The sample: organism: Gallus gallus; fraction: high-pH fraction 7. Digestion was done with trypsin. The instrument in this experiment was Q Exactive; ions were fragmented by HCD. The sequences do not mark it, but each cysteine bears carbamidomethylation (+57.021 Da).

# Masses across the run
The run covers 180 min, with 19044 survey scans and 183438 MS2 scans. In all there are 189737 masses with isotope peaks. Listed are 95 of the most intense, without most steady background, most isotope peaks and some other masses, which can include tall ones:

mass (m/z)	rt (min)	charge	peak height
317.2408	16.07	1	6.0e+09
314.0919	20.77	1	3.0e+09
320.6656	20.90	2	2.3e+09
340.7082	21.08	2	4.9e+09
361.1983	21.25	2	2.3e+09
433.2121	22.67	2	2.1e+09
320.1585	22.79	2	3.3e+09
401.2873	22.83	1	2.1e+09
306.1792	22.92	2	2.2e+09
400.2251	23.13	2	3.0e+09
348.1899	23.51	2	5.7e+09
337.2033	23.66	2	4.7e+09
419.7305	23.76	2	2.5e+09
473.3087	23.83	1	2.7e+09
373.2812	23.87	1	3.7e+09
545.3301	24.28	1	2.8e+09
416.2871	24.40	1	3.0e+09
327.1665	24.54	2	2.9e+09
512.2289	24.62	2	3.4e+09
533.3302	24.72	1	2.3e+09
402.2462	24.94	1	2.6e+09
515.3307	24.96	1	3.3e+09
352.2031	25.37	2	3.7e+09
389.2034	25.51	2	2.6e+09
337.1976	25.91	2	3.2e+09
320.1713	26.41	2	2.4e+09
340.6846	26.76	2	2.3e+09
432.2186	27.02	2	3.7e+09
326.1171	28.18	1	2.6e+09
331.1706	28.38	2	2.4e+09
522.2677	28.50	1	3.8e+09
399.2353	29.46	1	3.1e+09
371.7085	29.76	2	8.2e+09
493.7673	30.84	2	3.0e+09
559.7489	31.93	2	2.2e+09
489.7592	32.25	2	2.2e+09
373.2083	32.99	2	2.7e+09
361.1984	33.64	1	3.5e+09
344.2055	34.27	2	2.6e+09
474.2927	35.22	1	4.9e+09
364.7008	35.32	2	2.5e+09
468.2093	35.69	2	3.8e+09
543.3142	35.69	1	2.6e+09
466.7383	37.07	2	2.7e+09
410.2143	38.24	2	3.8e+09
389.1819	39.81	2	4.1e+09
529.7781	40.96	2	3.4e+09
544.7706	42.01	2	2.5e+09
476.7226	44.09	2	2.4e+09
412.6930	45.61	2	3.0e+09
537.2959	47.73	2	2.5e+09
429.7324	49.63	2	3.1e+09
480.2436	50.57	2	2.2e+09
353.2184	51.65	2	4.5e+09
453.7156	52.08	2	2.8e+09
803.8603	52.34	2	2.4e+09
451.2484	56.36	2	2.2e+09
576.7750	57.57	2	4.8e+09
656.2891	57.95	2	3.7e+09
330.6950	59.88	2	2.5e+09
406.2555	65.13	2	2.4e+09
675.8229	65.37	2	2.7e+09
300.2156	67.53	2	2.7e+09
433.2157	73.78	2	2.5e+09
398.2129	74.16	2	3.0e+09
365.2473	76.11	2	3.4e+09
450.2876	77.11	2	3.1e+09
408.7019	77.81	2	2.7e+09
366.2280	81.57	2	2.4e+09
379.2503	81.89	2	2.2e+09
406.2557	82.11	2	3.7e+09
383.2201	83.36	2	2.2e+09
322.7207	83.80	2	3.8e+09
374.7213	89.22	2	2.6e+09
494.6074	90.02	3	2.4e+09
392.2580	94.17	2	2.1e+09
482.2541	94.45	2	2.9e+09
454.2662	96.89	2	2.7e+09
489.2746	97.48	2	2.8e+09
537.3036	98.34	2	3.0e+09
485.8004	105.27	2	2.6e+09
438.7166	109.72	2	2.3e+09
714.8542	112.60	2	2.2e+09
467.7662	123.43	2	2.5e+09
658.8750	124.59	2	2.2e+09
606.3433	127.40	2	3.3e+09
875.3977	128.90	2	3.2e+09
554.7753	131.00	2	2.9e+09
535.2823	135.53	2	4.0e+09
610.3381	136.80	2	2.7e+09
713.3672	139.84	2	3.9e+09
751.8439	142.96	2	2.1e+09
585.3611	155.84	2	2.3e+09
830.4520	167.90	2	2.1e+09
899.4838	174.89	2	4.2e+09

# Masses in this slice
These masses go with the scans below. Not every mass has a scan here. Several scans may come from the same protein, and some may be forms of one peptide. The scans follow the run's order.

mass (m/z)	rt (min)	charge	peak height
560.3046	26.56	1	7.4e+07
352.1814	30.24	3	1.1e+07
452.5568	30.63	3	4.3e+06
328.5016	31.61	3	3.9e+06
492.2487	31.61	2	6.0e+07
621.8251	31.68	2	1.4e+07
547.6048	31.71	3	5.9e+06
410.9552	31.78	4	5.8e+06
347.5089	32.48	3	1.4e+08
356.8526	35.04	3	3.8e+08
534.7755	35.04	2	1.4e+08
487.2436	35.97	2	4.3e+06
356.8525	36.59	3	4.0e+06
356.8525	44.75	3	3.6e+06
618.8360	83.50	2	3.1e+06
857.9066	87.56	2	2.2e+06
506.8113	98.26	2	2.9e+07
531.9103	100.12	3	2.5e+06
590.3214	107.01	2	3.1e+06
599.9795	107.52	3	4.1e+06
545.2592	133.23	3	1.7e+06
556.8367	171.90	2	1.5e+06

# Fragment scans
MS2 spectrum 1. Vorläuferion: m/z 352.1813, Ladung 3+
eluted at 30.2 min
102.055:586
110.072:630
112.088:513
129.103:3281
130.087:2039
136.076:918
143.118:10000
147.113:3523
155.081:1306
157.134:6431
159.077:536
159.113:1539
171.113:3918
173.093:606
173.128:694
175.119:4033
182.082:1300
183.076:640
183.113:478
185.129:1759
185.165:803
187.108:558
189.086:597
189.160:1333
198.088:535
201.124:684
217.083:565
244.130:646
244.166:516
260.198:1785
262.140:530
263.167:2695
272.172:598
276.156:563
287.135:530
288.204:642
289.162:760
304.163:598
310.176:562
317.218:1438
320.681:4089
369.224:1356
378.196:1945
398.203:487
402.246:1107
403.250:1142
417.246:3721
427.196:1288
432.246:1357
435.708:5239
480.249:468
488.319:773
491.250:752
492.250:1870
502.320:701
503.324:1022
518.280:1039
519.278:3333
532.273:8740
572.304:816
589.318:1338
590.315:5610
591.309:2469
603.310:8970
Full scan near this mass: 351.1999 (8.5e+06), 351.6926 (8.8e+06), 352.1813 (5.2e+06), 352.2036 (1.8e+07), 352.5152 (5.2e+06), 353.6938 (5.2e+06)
Fragment matches: imm(R-17) 112.088; a2 157.134; y1 175.119; b2 185.129; y4(2+) 263.167; y2 272.172; y5(2+) 320.681; y3 369.224; y6(2+) 378.196; y7-17(2+) 427.196; y7(2+) 435.708; y8(2+) 492.250
Sequence: ALDDDRPPR, probability 0.99
From: Eukaryotic translation initiation factor 3 subunit A (EIF3A, A0A8V0XE72)

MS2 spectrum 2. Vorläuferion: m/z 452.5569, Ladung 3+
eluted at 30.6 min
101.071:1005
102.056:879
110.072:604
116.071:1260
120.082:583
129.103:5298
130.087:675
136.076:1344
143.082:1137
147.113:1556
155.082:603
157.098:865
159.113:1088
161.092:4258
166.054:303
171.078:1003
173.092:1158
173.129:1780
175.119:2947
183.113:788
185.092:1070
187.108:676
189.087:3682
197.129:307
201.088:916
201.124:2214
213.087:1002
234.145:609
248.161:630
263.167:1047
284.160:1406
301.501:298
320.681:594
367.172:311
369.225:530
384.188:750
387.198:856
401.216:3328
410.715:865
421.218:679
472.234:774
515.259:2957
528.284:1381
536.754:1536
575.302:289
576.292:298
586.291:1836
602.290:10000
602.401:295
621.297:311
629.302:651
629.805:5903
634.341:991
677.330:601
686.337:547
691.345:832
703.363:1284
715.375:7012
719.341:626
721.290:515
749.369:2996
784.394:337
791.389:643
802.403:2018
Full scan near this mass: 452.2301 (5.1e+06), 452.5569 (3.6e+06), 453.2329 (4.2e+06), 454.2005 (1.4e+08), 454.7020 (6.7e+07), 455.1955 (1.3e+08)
Fragment matches: imm(E) 102.056; a2 157.098; y1 175.119; b2 185.092; y4(2+) 263.167; b3 284.160; y5(2+) 320.681; y3 369.225; y8(2+) 472.234; y9(2+) 536.754; y10(2+) 586.291; y11-17(2+) 621.297; y11(2+) 629.805
Sequence: PSVESSEDRPPR, probability 0.99
From: Eukaryotic translation initiation factor 3 subunit A (EIF3A, A0A8V0XE72)

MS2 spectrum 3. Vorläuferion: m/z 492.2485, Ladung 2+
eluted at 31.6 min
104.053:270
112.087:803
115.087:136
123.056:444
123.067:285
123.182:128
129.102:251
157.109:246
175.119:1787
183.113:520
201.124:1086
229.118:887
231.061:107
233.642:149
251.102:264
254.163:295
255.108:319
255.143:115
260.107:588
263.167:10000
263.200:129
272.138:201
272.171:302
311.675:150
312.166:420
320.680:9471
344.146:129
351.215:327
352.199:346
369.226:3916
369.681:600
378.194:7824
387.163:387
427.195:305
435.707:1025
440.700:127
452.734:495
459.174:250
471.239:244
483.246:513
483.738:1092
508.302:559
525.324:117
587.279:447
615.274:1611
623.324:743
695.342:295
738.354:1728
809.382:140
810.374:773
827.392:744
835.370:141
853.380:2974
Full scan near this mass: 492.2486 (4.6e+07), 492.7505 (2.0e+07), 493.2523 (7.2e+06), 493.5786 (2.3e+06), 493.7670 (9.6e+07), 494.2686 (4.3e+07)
Compared with scan 1, this peptide measures about 71.04 Da lighter. The peaks in common include that scan's y1, y2, y3, y4(2+), y5(2+), y6(2+) and y7(2+).
Fragment matches: imm(R-17) 112.087; y1-18 157.109; y1 175.119; a2 201.124; b2 229.118; int DD 231.061; y2-18 254.163; y2-17 255.143; y4(2+) 263.167; int DR 272.138; y2 272.171; y5-18(2+) 311.675; y5-17(2+) 312.166; y5(2+) 320.680; b3 344.146; y3-18 351.215; y3-17 352.199; y3 369.226; y6-17(2+) 369.681; y6(2+) 378.194; int DDR 387.163; y7-17(2+) 427.195; y7(2+) 435.707; b4 459.174; parent-18(2+) 483.246; parent-17(2+) 483.738; y4-17 508.302; y4 525.324; a5 587.279; b5 615.274; y5-17 623.324; y6-17 738.354; b7 809.382; y7-17 853.380
Sequence: LDDDRPPR, probability 0.99
From: Eukaryotic translation initiation factor 3 subunit A (EIF3A, A0A8V0XE72)

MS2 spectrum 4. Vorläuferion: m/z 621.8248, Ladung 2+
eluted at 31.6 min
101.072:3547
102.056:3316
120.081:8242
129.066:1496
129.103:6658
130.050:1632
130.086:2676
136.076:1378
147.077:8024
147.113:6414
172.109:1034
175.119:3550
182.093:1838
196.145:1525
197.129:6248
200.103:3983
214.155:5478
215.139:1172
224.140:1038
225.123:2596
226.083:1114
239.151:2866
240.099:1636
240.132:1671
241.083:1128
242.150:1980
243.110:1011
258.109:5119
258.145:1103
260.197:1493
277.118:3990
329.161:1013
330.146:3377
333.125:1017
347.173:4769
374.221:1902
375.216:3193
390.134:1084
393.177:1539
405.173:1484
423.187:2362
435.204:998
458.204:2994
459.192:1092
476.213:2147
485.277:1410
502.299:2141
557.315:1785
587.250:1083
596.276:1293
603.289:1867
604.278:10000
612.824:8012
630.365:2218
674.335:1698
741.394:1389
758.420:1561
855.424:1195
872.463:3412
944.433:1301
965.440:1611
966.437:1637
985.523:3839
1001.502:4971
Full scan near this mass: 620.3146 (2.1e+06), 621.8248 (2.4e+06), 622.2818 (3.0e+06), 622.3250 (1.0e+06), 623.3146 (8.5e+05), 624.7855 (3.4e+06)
Fragment matches: a1 101.072; imm(E) 102.056; y1-18 129.103; y1-17 130.086; y1 147.113; a2 214.155; b2-18 224.140; b2-17 225.123; b2 242.150; y2 260.197; y4-17 485.277; y4 502.299; parent-18(2+) 612.824; y6-17 741.394; y6 758.420; y7 872.463; b8-18 965.440; b8-17 966.437; y8 1001.502
Sequence: QLENQQQNIK, probability 0.99
From: Structural maintenance of chromosomes protein 5 (SMC5, Q5ZJY5)

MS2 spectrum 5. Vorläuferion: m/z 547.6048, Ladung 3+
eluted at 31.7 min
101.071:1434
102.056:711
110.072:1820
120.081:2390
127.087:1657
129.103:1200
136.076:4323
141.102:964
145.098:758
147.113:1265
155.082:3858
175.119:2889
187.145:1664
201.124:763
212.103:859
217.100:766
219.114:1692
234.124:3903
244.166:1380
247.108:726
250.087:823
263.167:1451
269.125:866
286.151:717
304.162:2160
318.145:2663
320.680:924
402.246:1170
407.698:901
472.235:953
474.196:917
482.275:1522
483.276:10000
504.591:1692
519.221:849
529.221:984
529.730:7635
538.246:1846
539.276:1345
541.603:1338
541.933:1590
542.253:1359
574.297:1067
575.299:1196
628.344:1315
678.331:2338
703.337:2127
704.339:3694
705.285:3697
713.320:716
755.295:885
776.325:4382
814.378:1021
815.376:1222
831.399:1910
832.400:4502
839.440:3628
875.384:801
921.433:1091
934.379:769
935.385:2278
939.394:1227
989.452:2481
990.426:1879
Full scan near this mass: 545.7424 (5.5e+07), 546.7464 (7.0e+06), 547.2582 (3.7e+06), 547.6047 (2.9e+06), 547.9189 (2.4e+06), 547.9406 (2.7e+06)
Against scan 2, the neutral mass is about 285.14 Da heavier. The peaks in common include scan 2's y1, y4(2+), y5(2+) and y8(2+).
Fragment matches: a1 102.056; y1 175.119; y4(2+) 263.167; b2-17 269.125; b2 286.151; y5(2+) 320.680; y8(2+) 472.235; y13(3+) 504.591; parent-18(3+) 541.603; parent-17(3+) 541.933; y12(2+) 678.331
Sequence: ERPSVESSEDRPPR, probability 0.90
From: Eukaryotic translation initiation factor 3 subunit A (EIF3A, A0A8V0XE72)

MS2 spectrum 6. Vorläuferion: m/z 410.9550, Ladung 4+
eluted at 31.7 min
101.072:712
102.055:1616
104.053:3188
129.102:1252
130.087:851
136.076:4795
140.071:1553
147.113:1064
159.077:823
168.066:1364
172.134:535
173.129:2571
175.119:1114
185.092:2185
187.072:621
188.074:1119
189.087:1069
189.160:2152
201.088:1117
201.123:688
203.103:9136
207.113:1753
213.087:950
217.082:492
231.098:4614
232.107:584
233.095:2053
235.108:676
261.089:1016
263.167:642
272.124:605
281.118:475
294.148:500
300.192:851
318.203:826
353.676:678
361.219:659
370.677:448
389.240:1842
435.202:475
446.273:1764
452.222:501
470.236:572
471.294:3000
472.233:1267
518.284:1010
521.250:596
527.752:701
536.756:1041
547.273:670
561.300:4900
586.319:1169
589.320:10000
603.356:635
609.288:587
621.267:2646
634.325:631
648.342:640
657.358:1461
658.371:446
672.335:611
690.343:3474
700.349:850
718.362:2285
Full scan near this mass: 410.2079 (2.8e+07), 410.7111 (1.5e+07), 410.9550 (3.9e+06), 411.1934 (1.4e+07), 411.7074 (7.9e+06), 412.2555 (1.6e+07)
Same neutral mass as scan 5, at another charge and at about the same time. Recurring here: that scan's y1, y4(2+) and y8(2+).
Fragment matches: a1 102.055; y1 175.119; y4(2+) 263.167; b4-18 452.222; b4 470.236; y8(2+) 472.233; y9-18(2+) 527.752; y9(2+) 536.756
Sequence: ERPSVESSEDRPPR, probability 0.90
From: Eukaryotic translation initiation factor 3 subunit A (EIF3A, A0A8V0XE72)

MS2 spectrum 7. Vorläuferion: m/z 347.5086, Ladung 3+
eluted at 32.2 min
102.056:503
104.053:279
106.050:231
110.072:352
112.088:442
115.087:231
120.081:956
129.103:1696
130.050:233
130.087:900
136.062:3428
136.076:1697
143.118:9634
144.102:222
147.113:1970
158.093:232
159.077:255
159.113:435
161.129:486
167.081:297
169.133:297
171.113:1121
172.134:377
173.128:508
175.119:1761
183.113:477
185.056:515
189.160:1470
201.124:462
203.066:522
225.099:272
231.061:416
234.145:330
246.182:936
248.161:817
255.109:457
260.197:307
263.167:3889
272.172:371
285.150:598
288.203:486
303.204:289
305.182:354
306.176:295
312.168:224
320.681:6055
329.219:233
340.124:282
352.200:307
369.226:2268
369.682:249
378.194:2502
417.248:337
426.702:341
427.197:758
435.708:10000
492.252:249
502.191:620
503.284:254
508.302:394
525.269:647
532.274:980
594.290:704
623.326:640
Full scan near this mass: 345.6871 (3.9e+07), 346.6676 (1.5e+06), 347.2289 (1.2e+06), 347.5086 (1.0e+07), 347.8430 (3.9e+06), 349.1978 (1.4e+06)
Against scan 3, the neutral mass is about 57.02 Da heavier. Recurring here: that scan's y1, y2, y3, y4(2+), y5(2+), y6(2+) and y7(2+).
Fragment matches: imm(R-17) 112.088; a2 143.118; y1-17 158.093; b2 171.113; y1 175.119; int DD-28 203.066; int DD 231.061; y4(2+) 263.167; y2 272.172; y5-17(2+) 312.168; y5(2+) 320.681; y3-17 352.200; y3 369.226; y6-17(2+) 369.682; y6(2+) 378.194; y7-18(2+) 426.702; y7-17(2+) 427.197; y7(2+) 435.708; y8(2+) 492.252; int DDDR 502.191; y4-17 508.302; y5-17 623.326
Sequence: GLDDDRPPR, probability 0.99
From: Eukaryotic translation initiation factor 3 subunit A (EIF3A, A0A8V0XE72)

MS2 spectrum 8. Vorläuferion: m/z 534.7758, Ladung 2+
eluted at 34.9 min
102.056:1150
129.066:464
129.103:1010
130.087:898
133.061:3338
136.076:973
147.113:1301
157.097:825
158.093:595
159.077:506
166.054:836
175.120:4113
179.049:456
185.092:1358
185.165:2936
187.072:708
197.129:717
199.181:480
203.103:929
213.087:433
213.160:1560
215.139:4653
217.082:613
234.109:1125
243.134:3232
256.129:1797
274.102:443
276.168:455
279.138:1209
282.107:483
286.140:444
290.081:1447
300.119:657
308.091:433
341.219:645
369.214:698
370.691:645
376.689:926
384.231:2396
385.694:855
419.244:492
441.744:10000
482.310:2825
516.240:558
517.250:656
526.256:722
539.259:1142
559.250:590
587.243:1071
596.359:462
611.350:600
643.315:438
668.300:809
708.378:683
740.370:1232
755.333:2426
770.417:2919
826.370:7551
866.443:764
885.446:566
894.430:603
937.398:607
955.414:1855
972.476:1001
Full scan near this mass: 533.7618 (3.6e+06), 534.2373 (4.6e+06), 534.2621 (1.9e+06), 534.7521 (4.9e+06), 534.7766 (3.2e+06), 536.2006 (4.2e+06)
Fragment matches: imm(E) 102.056; y1-17 158.093; a2 159.077; y1 175.120; b2 187.072; a3 274.102; y6(2+) 384.231; y7(2+) 441.744; y4 482.310; a5 559.250; b5 587.243; y5 611.350; a8 866.443; b8 894.430
Sequence: ADDREPPLR, probability 0.98
From: Eukaryotic translation initiation factor 3 subunit A (EIF3A, A0A8V0XE72)

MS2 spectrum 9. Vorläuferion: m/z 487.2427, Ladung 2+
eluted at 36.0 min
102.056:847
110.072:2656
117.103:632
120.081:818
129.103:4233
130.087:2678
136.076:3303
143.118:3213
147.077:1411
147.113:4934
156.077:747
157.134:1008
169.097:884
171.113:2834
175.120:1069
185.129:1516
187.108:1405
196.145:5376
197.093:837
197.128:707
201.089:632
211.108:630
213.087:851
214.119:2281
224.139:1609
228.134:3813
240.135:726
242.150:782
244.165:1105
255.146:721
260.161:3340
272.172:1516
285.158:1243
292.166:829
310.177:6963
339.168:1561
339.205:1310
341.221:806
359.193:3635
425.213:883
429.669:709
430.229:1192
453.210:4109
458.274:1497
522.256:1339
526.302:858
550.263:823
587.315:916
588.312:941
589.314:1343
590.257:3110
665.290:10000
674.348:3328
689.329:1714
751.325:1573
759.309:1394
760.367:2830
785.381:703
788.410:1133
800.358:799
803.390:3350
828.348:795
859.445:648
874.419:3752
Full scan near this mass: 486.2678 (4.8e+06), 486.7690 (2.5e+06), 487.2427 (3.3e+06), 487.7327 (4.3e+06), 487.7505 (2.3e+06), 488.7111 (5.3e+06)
Fragment matches: y1-18 129.103; y1-17 130.087; y1 147.113; b2-17 197.093; b2 214.119; b3 285.158; y3 359.193; y4 430.229; y5 590.257; y6 689.329; y7 760.367
Sequence: VNAVCAPDK, probability 0.99
From: Structural maintenance of chromosomes protein 5 (SMC5, Q5ZJY5)

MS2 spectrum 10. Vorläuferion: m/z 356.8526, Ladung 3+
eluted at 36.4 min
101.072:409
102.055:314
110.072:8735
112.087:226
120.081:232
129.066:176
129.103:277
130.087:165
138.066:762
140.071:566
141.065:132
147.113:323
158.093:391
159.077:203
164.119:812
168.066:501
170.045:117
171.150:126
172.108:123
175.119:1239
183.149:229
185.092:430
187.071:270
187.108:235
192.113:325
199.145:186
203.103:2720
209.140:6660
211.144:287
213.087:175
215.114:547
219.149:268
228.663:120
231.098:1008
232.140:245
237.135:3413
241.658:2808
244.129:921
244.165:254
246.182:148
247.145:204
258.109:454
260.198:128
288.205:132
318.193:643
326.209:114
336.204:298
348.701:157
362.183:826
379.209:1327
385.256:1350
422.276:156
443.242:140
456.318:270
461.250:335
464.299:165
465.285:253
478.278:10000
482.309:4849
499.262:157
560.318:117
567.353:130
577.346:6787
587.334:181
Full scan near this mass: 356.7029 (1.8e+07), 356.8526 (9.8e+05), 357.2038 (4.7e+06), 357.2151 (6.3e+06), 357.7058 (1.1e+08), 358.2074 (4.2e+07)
The same neutral mass as scan 8, at another charge, but 2 min later. The peaks in common include that scan's b2, y1 and y4.
Fragment matches: imm(E) 102.055; imm(R-17) 112.087; y1-17 158.093; a2 159.077; y1 175.119; b2 187.071; y4(2+) 241.658; y2 288.205; y3 385.256; y4-18 464.299; y4-17 465.285; y4 482.309; y8(2+) 499.262
Sequence: ADDREPPLR, probability 0.99
From: Eukaryotic translation initiation factor 3 subunit A (EIF3A, A0A8V0XE72)

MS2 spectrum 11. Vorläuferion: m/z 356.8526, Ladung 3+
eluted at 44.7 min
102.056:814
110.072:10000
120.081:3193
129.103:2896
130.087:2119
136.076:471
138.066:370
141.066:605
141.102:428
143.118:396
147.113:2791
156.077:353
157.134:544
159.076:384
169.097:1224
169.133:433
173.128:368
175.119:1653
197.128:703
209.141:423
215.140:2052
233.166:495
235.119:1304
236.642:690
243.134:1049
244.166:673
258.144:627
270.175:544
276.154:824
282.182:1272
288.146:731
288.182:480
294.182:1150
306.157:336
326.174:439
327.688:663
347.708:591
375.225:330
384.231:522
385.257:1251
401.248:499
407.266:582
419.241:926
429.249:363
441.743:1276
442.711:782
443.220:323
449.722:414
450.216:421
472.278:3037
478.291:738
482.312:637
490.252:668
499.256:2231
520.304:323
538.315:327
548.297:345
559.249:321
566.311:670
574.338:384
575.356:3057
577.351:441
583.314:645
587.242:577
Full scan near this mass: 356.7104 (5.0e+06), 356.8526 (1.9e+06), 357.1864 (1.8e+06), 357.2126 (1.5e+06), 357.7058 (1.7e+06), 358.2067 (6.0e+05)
Same precursor as scan 10, but 8 min later. The peaks in common include that scan's y1, y3, y4 and y8(2+).
Fragment matches: imm(E) 102.056; a2 159.076; y1 175.119; y6-18(2+) 375.225; y6(2+) 384.231; y3 385.257; y7(2+) 441.743; y4 482.312; y8-18(2+) 490.252; y8(2+) 499.256; a5 559.249; b5 587.242
Sequence: ADDREPPLR, probability 0.90
From: Eukaryotic translation initiation factor 3 subunit A (EIF3A, A0A8V0XE72)

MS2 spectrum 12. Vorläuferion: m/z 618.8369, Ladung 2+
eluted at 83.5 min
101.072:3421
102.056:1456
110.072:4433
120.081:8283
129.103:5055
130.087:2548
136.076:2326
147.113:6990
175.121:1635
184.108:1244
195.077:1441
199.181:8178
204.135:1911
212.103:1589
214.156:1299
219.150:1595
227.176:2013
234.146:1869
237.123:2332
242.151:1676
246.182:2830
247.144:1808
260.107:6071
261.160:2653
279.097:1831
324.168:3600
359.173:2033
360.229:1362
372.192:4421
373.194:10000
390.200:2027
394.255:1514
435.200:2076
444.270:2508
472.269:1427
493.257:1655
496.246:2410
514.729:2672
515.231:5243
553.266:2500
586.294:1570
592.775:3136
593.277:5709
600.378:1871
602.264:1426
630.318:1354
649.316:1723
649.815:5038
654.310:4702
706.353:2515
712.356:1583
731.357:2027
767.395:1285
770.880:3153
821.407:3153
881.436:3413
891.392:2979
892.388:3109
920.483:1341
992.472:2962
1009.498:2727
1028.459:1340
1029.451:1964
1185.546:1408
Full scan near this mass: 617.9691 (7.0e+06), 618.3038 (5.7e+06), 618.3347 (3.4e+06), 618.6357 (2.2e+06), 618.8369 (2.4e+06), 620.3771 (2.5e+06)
Fragment matches: imm(Q) 101.072; imm(E) 102.056; y1-18 129.103; y1-17 130.087; imm(Y) 136.076; y1 147.113; a2 199.181; b2 227.176; y3-18 372.192; y3 390.200; y8-18(2+) 496.246; y4 553.266; y5 654.310; y6 767.395; y7 881.436; y8-17 992.472; y8 1009.498
Sequence: LLQNLTYNEK isolated at M+1, probability 0.99
From: Structural maintenance of chromosomes protein 5 (SMC5, Q5ZJY5)

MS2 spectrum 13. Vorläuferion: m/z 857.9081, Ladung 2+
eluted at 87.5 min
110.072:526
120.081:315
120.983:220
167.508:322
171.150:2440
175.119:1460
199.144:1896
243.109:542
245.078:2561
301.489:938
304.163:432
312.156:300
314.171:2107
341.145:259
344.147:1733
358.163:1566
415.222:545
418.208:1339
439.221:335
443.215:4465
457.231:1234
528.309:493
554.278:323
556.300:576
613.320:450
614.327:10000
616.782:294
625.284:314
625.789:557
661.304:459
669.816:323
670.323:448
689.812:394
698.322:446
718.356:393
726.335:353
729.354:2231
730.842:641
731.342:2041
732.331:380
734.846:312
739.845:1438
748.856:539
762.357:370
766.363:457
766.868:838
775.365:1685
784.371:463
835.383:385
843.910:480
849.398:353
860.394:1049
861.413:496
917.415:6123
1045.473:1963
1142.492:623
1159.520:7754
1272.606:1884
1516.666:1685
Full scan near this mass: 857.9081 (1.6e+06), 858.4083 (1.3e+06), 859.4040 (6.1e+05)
Fragment matches: a2 171.150; y1 175.119; b2 199.144; int NQ 243.109; int DE 245.078; y2 304.163; int DPV 312.156; b3 314.171; int VDE 344.147; int DEI 358.163; a4 415.222; y3 418.208; b4 443.215; int VDEI 457.231; b5 556.300; y5 614.327; y6 729.354; parent-17(2+) 849.398; y7 860.394; y8 917.415; y9 1045.473; y10-17 1142.492; y10 1159.520; y11 1272.606; y13 1516.666
Sequence: VVDEINQGMDPVNER, probability 0.99
From: Structural maintenance of chromosomes protein 5 (SMC5, Q5ZJY5)

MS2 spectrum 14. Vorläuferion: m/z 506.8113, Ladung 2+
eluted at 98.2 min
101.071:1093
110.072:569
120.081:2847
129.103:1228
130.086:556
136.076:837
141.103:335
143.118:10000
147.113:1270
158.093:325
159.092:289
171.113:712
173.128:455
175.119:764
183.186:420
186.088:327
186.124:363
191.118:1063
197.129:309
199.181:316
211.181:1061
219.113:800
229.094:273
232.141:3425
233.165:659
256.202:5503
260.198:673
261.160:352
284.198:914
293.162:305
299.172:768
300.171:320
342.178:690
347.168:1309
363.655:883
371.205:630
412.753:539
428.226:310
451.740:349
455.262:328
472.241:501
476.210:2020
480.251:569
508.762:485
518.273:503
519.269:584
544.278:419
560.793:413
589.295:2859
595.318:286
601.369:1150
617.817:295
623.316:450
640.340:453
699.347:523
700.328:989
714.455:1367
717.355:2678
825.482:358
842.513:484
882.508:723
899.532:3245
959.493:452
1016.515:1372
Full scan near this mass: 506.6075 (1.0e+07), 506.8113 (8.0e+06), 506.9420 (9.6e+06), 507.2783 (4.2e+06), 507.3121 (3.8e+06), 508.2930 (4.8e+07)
Fragment matches: imm(Q) 101.071; y1-18 129.103; y1-17 130.086; a2 143.118; y1 147.113; b2 171.113; y2 260.198; b3 299.172; int LNN 342.178; int LNNI 455.262; y5 601.369; b6-17 623.316; b6 640.340; y6 714.455; y7-17 825.482; y7 842.513; y8-17 882.508; y8 899.532
Sequence: IGQLNNIIK, probability 0.99
From: Structural maintenance of chromosomes protein 5 (SMC5, Q5ZJY5)

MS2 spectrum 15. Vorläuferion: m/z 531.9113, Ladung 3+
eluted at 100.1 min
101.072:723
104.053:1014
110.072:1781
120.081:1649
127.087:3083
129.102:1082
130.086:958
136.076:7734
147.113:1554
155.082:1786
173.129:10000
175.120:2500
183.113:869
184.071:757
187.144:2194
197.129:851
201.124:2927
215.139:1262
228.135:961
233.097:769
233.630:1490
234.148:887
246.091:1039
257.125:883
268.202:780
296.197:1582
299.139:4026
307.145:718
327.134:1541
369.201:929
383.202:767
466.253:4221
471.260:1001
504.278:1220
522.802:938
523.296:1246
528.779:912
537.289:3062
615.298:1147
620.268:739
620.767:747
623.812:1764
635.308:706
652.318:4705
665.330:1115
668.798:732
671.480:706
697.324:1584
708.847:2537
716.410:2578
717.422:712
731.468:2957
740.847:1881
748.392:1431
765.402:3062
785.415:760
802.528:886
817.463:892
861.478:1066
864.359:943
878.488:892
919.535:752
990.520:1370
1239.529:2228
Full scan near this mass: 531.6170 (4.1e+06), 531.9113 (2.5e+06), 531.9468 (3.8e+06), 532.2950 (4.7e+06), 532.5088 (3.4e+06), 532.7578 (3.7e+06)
Fragment matches: imm(Q) 101.072; imm(M) 104.053; imm(H) 110.072; imm(F) 120.081; y1-18 129.102; y1-17 130.086; imm(Y) 136.076; y1 147.113; a2 173.129; b2-18 183.113; b2 201.124; y2 307.145; y9(2+) 620.268; y9(2+) M+1 620.767; y10(2+) 668.798; y9 1239.529
Sequence: SIGPPEMYQFHCK, probability 0.90
From: Structural maintenance of chromosomes protein 5 (SMC5, Q5ZJY5)

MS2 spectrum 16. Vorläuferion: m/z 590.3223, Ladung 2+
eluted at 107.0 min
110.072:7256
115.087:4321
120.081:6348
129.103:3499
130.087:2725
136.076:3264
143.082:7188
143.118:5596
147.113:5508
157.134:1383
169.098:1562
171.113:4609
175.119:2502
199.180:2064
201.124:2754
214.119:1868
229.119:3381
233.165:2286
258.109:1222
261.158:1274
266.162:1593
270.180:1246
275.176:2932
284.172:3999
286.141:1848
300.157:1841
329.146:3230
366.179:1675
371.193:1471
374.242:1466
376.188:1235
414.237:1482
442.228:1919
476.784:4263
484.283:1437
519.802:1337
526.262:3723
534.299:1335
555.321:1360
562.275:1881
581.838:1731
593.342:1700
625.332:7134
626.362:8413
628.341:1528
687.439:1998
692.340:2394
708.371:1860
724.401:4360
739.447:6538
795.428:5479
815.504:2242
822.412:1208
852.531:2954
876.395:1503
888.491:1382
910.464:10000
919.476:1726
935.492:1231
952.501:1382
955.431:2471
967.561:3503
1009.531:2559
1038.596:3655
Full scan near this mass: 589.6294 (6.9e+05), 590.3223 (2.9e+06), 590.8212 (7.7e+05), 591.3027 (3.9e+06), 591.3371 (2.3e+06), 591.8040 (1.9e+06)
Fragment matches: imm(Y) 136.076; a2 143.118; b2 171.113; y1 175.119; b3 270.180; int VDA 286.141; y4 526.262; y5 625.332; y6 724.401; y8 910.464; y9 1009.531
Sequence: GLVDAVVYTSR, probability 0.99
From: LTD domain-containing protein (LOC416755, A0A8V0Z0T4)

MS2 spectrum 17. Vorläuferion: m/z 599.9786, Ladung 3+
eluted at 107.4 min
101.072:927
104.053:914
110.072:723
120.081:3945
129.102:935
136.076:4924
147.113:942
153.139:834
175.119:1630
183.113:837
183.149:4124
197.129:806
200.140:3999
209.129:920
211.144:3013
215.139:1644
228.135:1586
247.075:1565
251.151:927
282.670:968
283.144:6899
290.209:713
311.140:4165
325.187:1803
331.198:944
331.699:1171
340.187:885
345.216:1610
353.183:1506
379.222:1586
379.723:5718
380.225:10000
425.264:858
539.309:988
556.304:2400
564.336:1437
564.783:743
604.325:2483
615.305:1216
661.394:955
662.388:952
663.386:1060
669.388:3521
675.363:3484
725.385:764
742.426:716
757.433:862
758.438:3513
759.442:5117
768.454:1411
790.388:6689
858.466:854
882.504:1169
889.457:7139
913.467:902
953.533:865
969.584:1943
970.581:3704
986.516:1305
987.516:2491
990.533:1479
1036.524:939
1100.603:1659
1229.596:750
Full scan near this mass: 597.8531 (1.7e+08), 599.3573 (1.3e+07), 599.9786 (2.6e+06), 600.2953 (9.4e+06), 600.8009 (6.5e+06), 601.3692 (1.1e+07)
Fragment matches: imm(Q) 101.072; imm(H) 110.072; y1 175.119; a2 215.139; b3-18 353.183; y4 539.309; y9(2+) 564.783; y10(2+) 615.305; y5 725.385; y7 913.467; y10 1229.596
Sequence: EIQVVTNTSTWHINR, probability 0.90
From: Structural maintenance of chromosomes protein 5 (SMC5, Q5ZJY5)

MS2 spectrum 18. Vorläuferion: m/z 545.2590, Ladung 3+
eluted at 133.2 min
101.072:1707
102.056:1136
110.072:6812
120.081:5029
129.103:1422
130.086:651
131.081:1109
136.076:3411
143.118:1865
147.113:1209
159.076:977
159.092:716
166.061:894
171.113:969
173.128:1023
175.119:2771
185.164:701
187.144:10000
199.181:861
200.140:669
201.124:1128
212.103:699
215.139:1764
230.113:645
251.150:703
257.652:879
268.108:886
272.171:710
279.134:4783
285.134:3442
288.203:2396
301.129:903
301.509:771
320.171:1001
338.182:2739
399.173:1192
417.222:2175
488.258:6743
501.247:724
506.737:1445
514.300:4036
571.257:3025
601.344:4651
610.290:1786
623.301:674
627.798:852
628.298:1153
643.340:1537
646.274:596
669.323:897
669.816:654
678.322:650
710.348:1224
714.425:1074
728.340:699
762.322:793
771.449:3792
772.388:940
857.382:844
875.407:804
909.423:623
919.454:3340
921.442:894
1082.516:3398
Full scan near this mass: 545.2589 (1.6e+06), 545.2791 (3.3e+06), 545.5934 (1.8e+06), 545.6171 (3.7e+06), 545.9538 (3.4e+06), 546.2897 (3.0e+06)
Fragment matches: imm(E) 102.056; imm(H) 110.072; imm(F) 120.081; imm(Y) 136.076; y2 279.134; b2 285.134; b3 399.173; b8(2+) 506.737; b9(2+) 571.257; b10(2+) 627.798; b10(2+) M+1 628.298; b11-18(2+) 669.323; b11-17(2+) 669.816; b11(2+) 678.322; b6 762.322; b7 875.407
Sequence: FHNFTDLHELTPY, probability 0.99
From: Structural maintenance of chromosomes protein 5 (SMC5, Q5ZJY5)

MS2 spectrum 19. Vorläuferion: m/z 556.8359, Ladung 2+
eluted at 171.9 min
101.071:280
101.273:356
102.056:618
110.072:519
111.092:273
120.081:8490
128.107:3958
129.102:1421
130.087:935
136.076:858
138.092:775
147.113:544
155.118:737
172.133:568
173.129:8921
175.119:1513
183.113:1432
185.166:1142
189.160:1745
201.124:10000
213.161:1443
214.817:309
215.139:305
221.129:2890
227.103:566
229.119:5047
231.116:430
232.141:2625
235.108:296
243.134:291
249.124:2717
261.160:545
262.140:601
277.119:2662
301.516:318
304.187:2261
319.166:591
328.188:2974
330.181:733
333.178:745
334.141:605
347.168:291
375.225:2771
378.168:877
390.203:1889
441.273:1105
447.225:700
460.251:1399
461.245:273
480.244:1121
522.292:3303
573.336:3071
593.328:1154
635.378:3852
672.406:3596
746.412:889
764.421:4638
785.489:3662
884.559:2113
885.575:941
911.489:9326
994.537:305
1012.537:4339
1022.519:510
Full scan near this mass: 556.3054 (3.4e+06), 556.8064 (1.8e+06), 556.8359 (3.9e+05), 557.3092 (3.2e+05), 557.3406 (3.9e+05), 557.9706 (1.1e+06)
Fragment matches: y1 175.119; a2 201.124; b2 229.119; y2 232.141; b3 328.188; y3 347.168; b4 441.273; y4 460.251; y5 573.336; y6 672.406; y7 785.489; y8 884.559
Sequence: DIVLVLIDGR, probability 0.99
From: LTD domain-containing protein (LOC416755, A0A8V0Z0T4)

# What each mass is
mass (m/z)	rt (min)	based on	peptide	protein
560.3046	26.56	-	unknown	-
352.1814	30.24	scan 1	ALDDDRPPR	EIF3A
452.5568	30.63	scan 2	PSVESSEDRPPR	EIF3A
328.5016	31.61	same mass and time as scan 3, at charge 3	LDDDRPPR	EIF3A
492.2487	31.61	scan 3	LDDDRPPR	EIF3A
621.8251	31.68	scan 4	QLENQQQNIK	SMC5
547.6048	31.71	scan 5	ERPSVESSEDRPPR	EIF3A
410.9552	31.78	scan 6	ERPSVESSEDRPPR	EIF3A
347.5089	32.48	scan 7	GLDDDRPPR	EIF3A
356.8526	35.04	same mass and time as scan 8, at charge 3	ADDREPPLR	EIF3A
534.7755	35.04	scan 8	ADDREPPLR	EIF3A
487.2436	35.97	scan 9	VNAVCAPDK	SMC5
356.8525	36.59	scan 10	ADDREPPLR	EIF3A
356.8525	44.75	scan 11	ADDREPPLR	EIF3A
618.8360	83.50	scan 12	LLQNLTYNEK isolated at M+1	SMC5
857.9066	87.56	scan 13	VVDEINQGMDPVNER	SMC5
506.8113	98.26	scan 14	IGQLNNIIK	SMC5
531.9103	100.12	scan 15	SIGPPEMYQFHCK	SMC5
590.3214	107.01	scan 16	GLVDAVVYTSR	LTD domain-containing protein (A0A8V0Z0T4)
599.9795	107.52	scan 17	EIQVVTNTSTWHINR	SMC5
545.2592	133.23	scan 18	FHNFTDLHELTPY	SMC5
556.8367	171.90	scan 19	DIVLVLIDGR	LTD domain-containing protein (A0A8V0Z0T4)

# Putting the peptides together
- Scans 1, 2, 3, 5, 6, 7, 8, 10 and 11: 6 peptides of Eukaryotic translation initiation factor 3 subunit A (EIF3A, A0A8V0XE72). These scans cover residues 961-974, 1036-1044, 1106-1114 and 1295-1303 of its 1394 residues.
- Scans 4, 9, 12, 13, 14, 15, 17 and 18: 8 peptides of Structural maintenance of chromosomes protein 5 (SMC5, Q5ZJY5). These scans cover residues 118-132, 181-193, 421-429, 514-522, 633-642, 941-953, 981-995 and 1020-1029 of its 1065 residues.
- Scans 16 and 19: 2 peptides of LTD domain-containing protein (LOC416755, A0A8V0Z0T4). These scans cover residues 251-260 and 645-655 of its 1064 residues.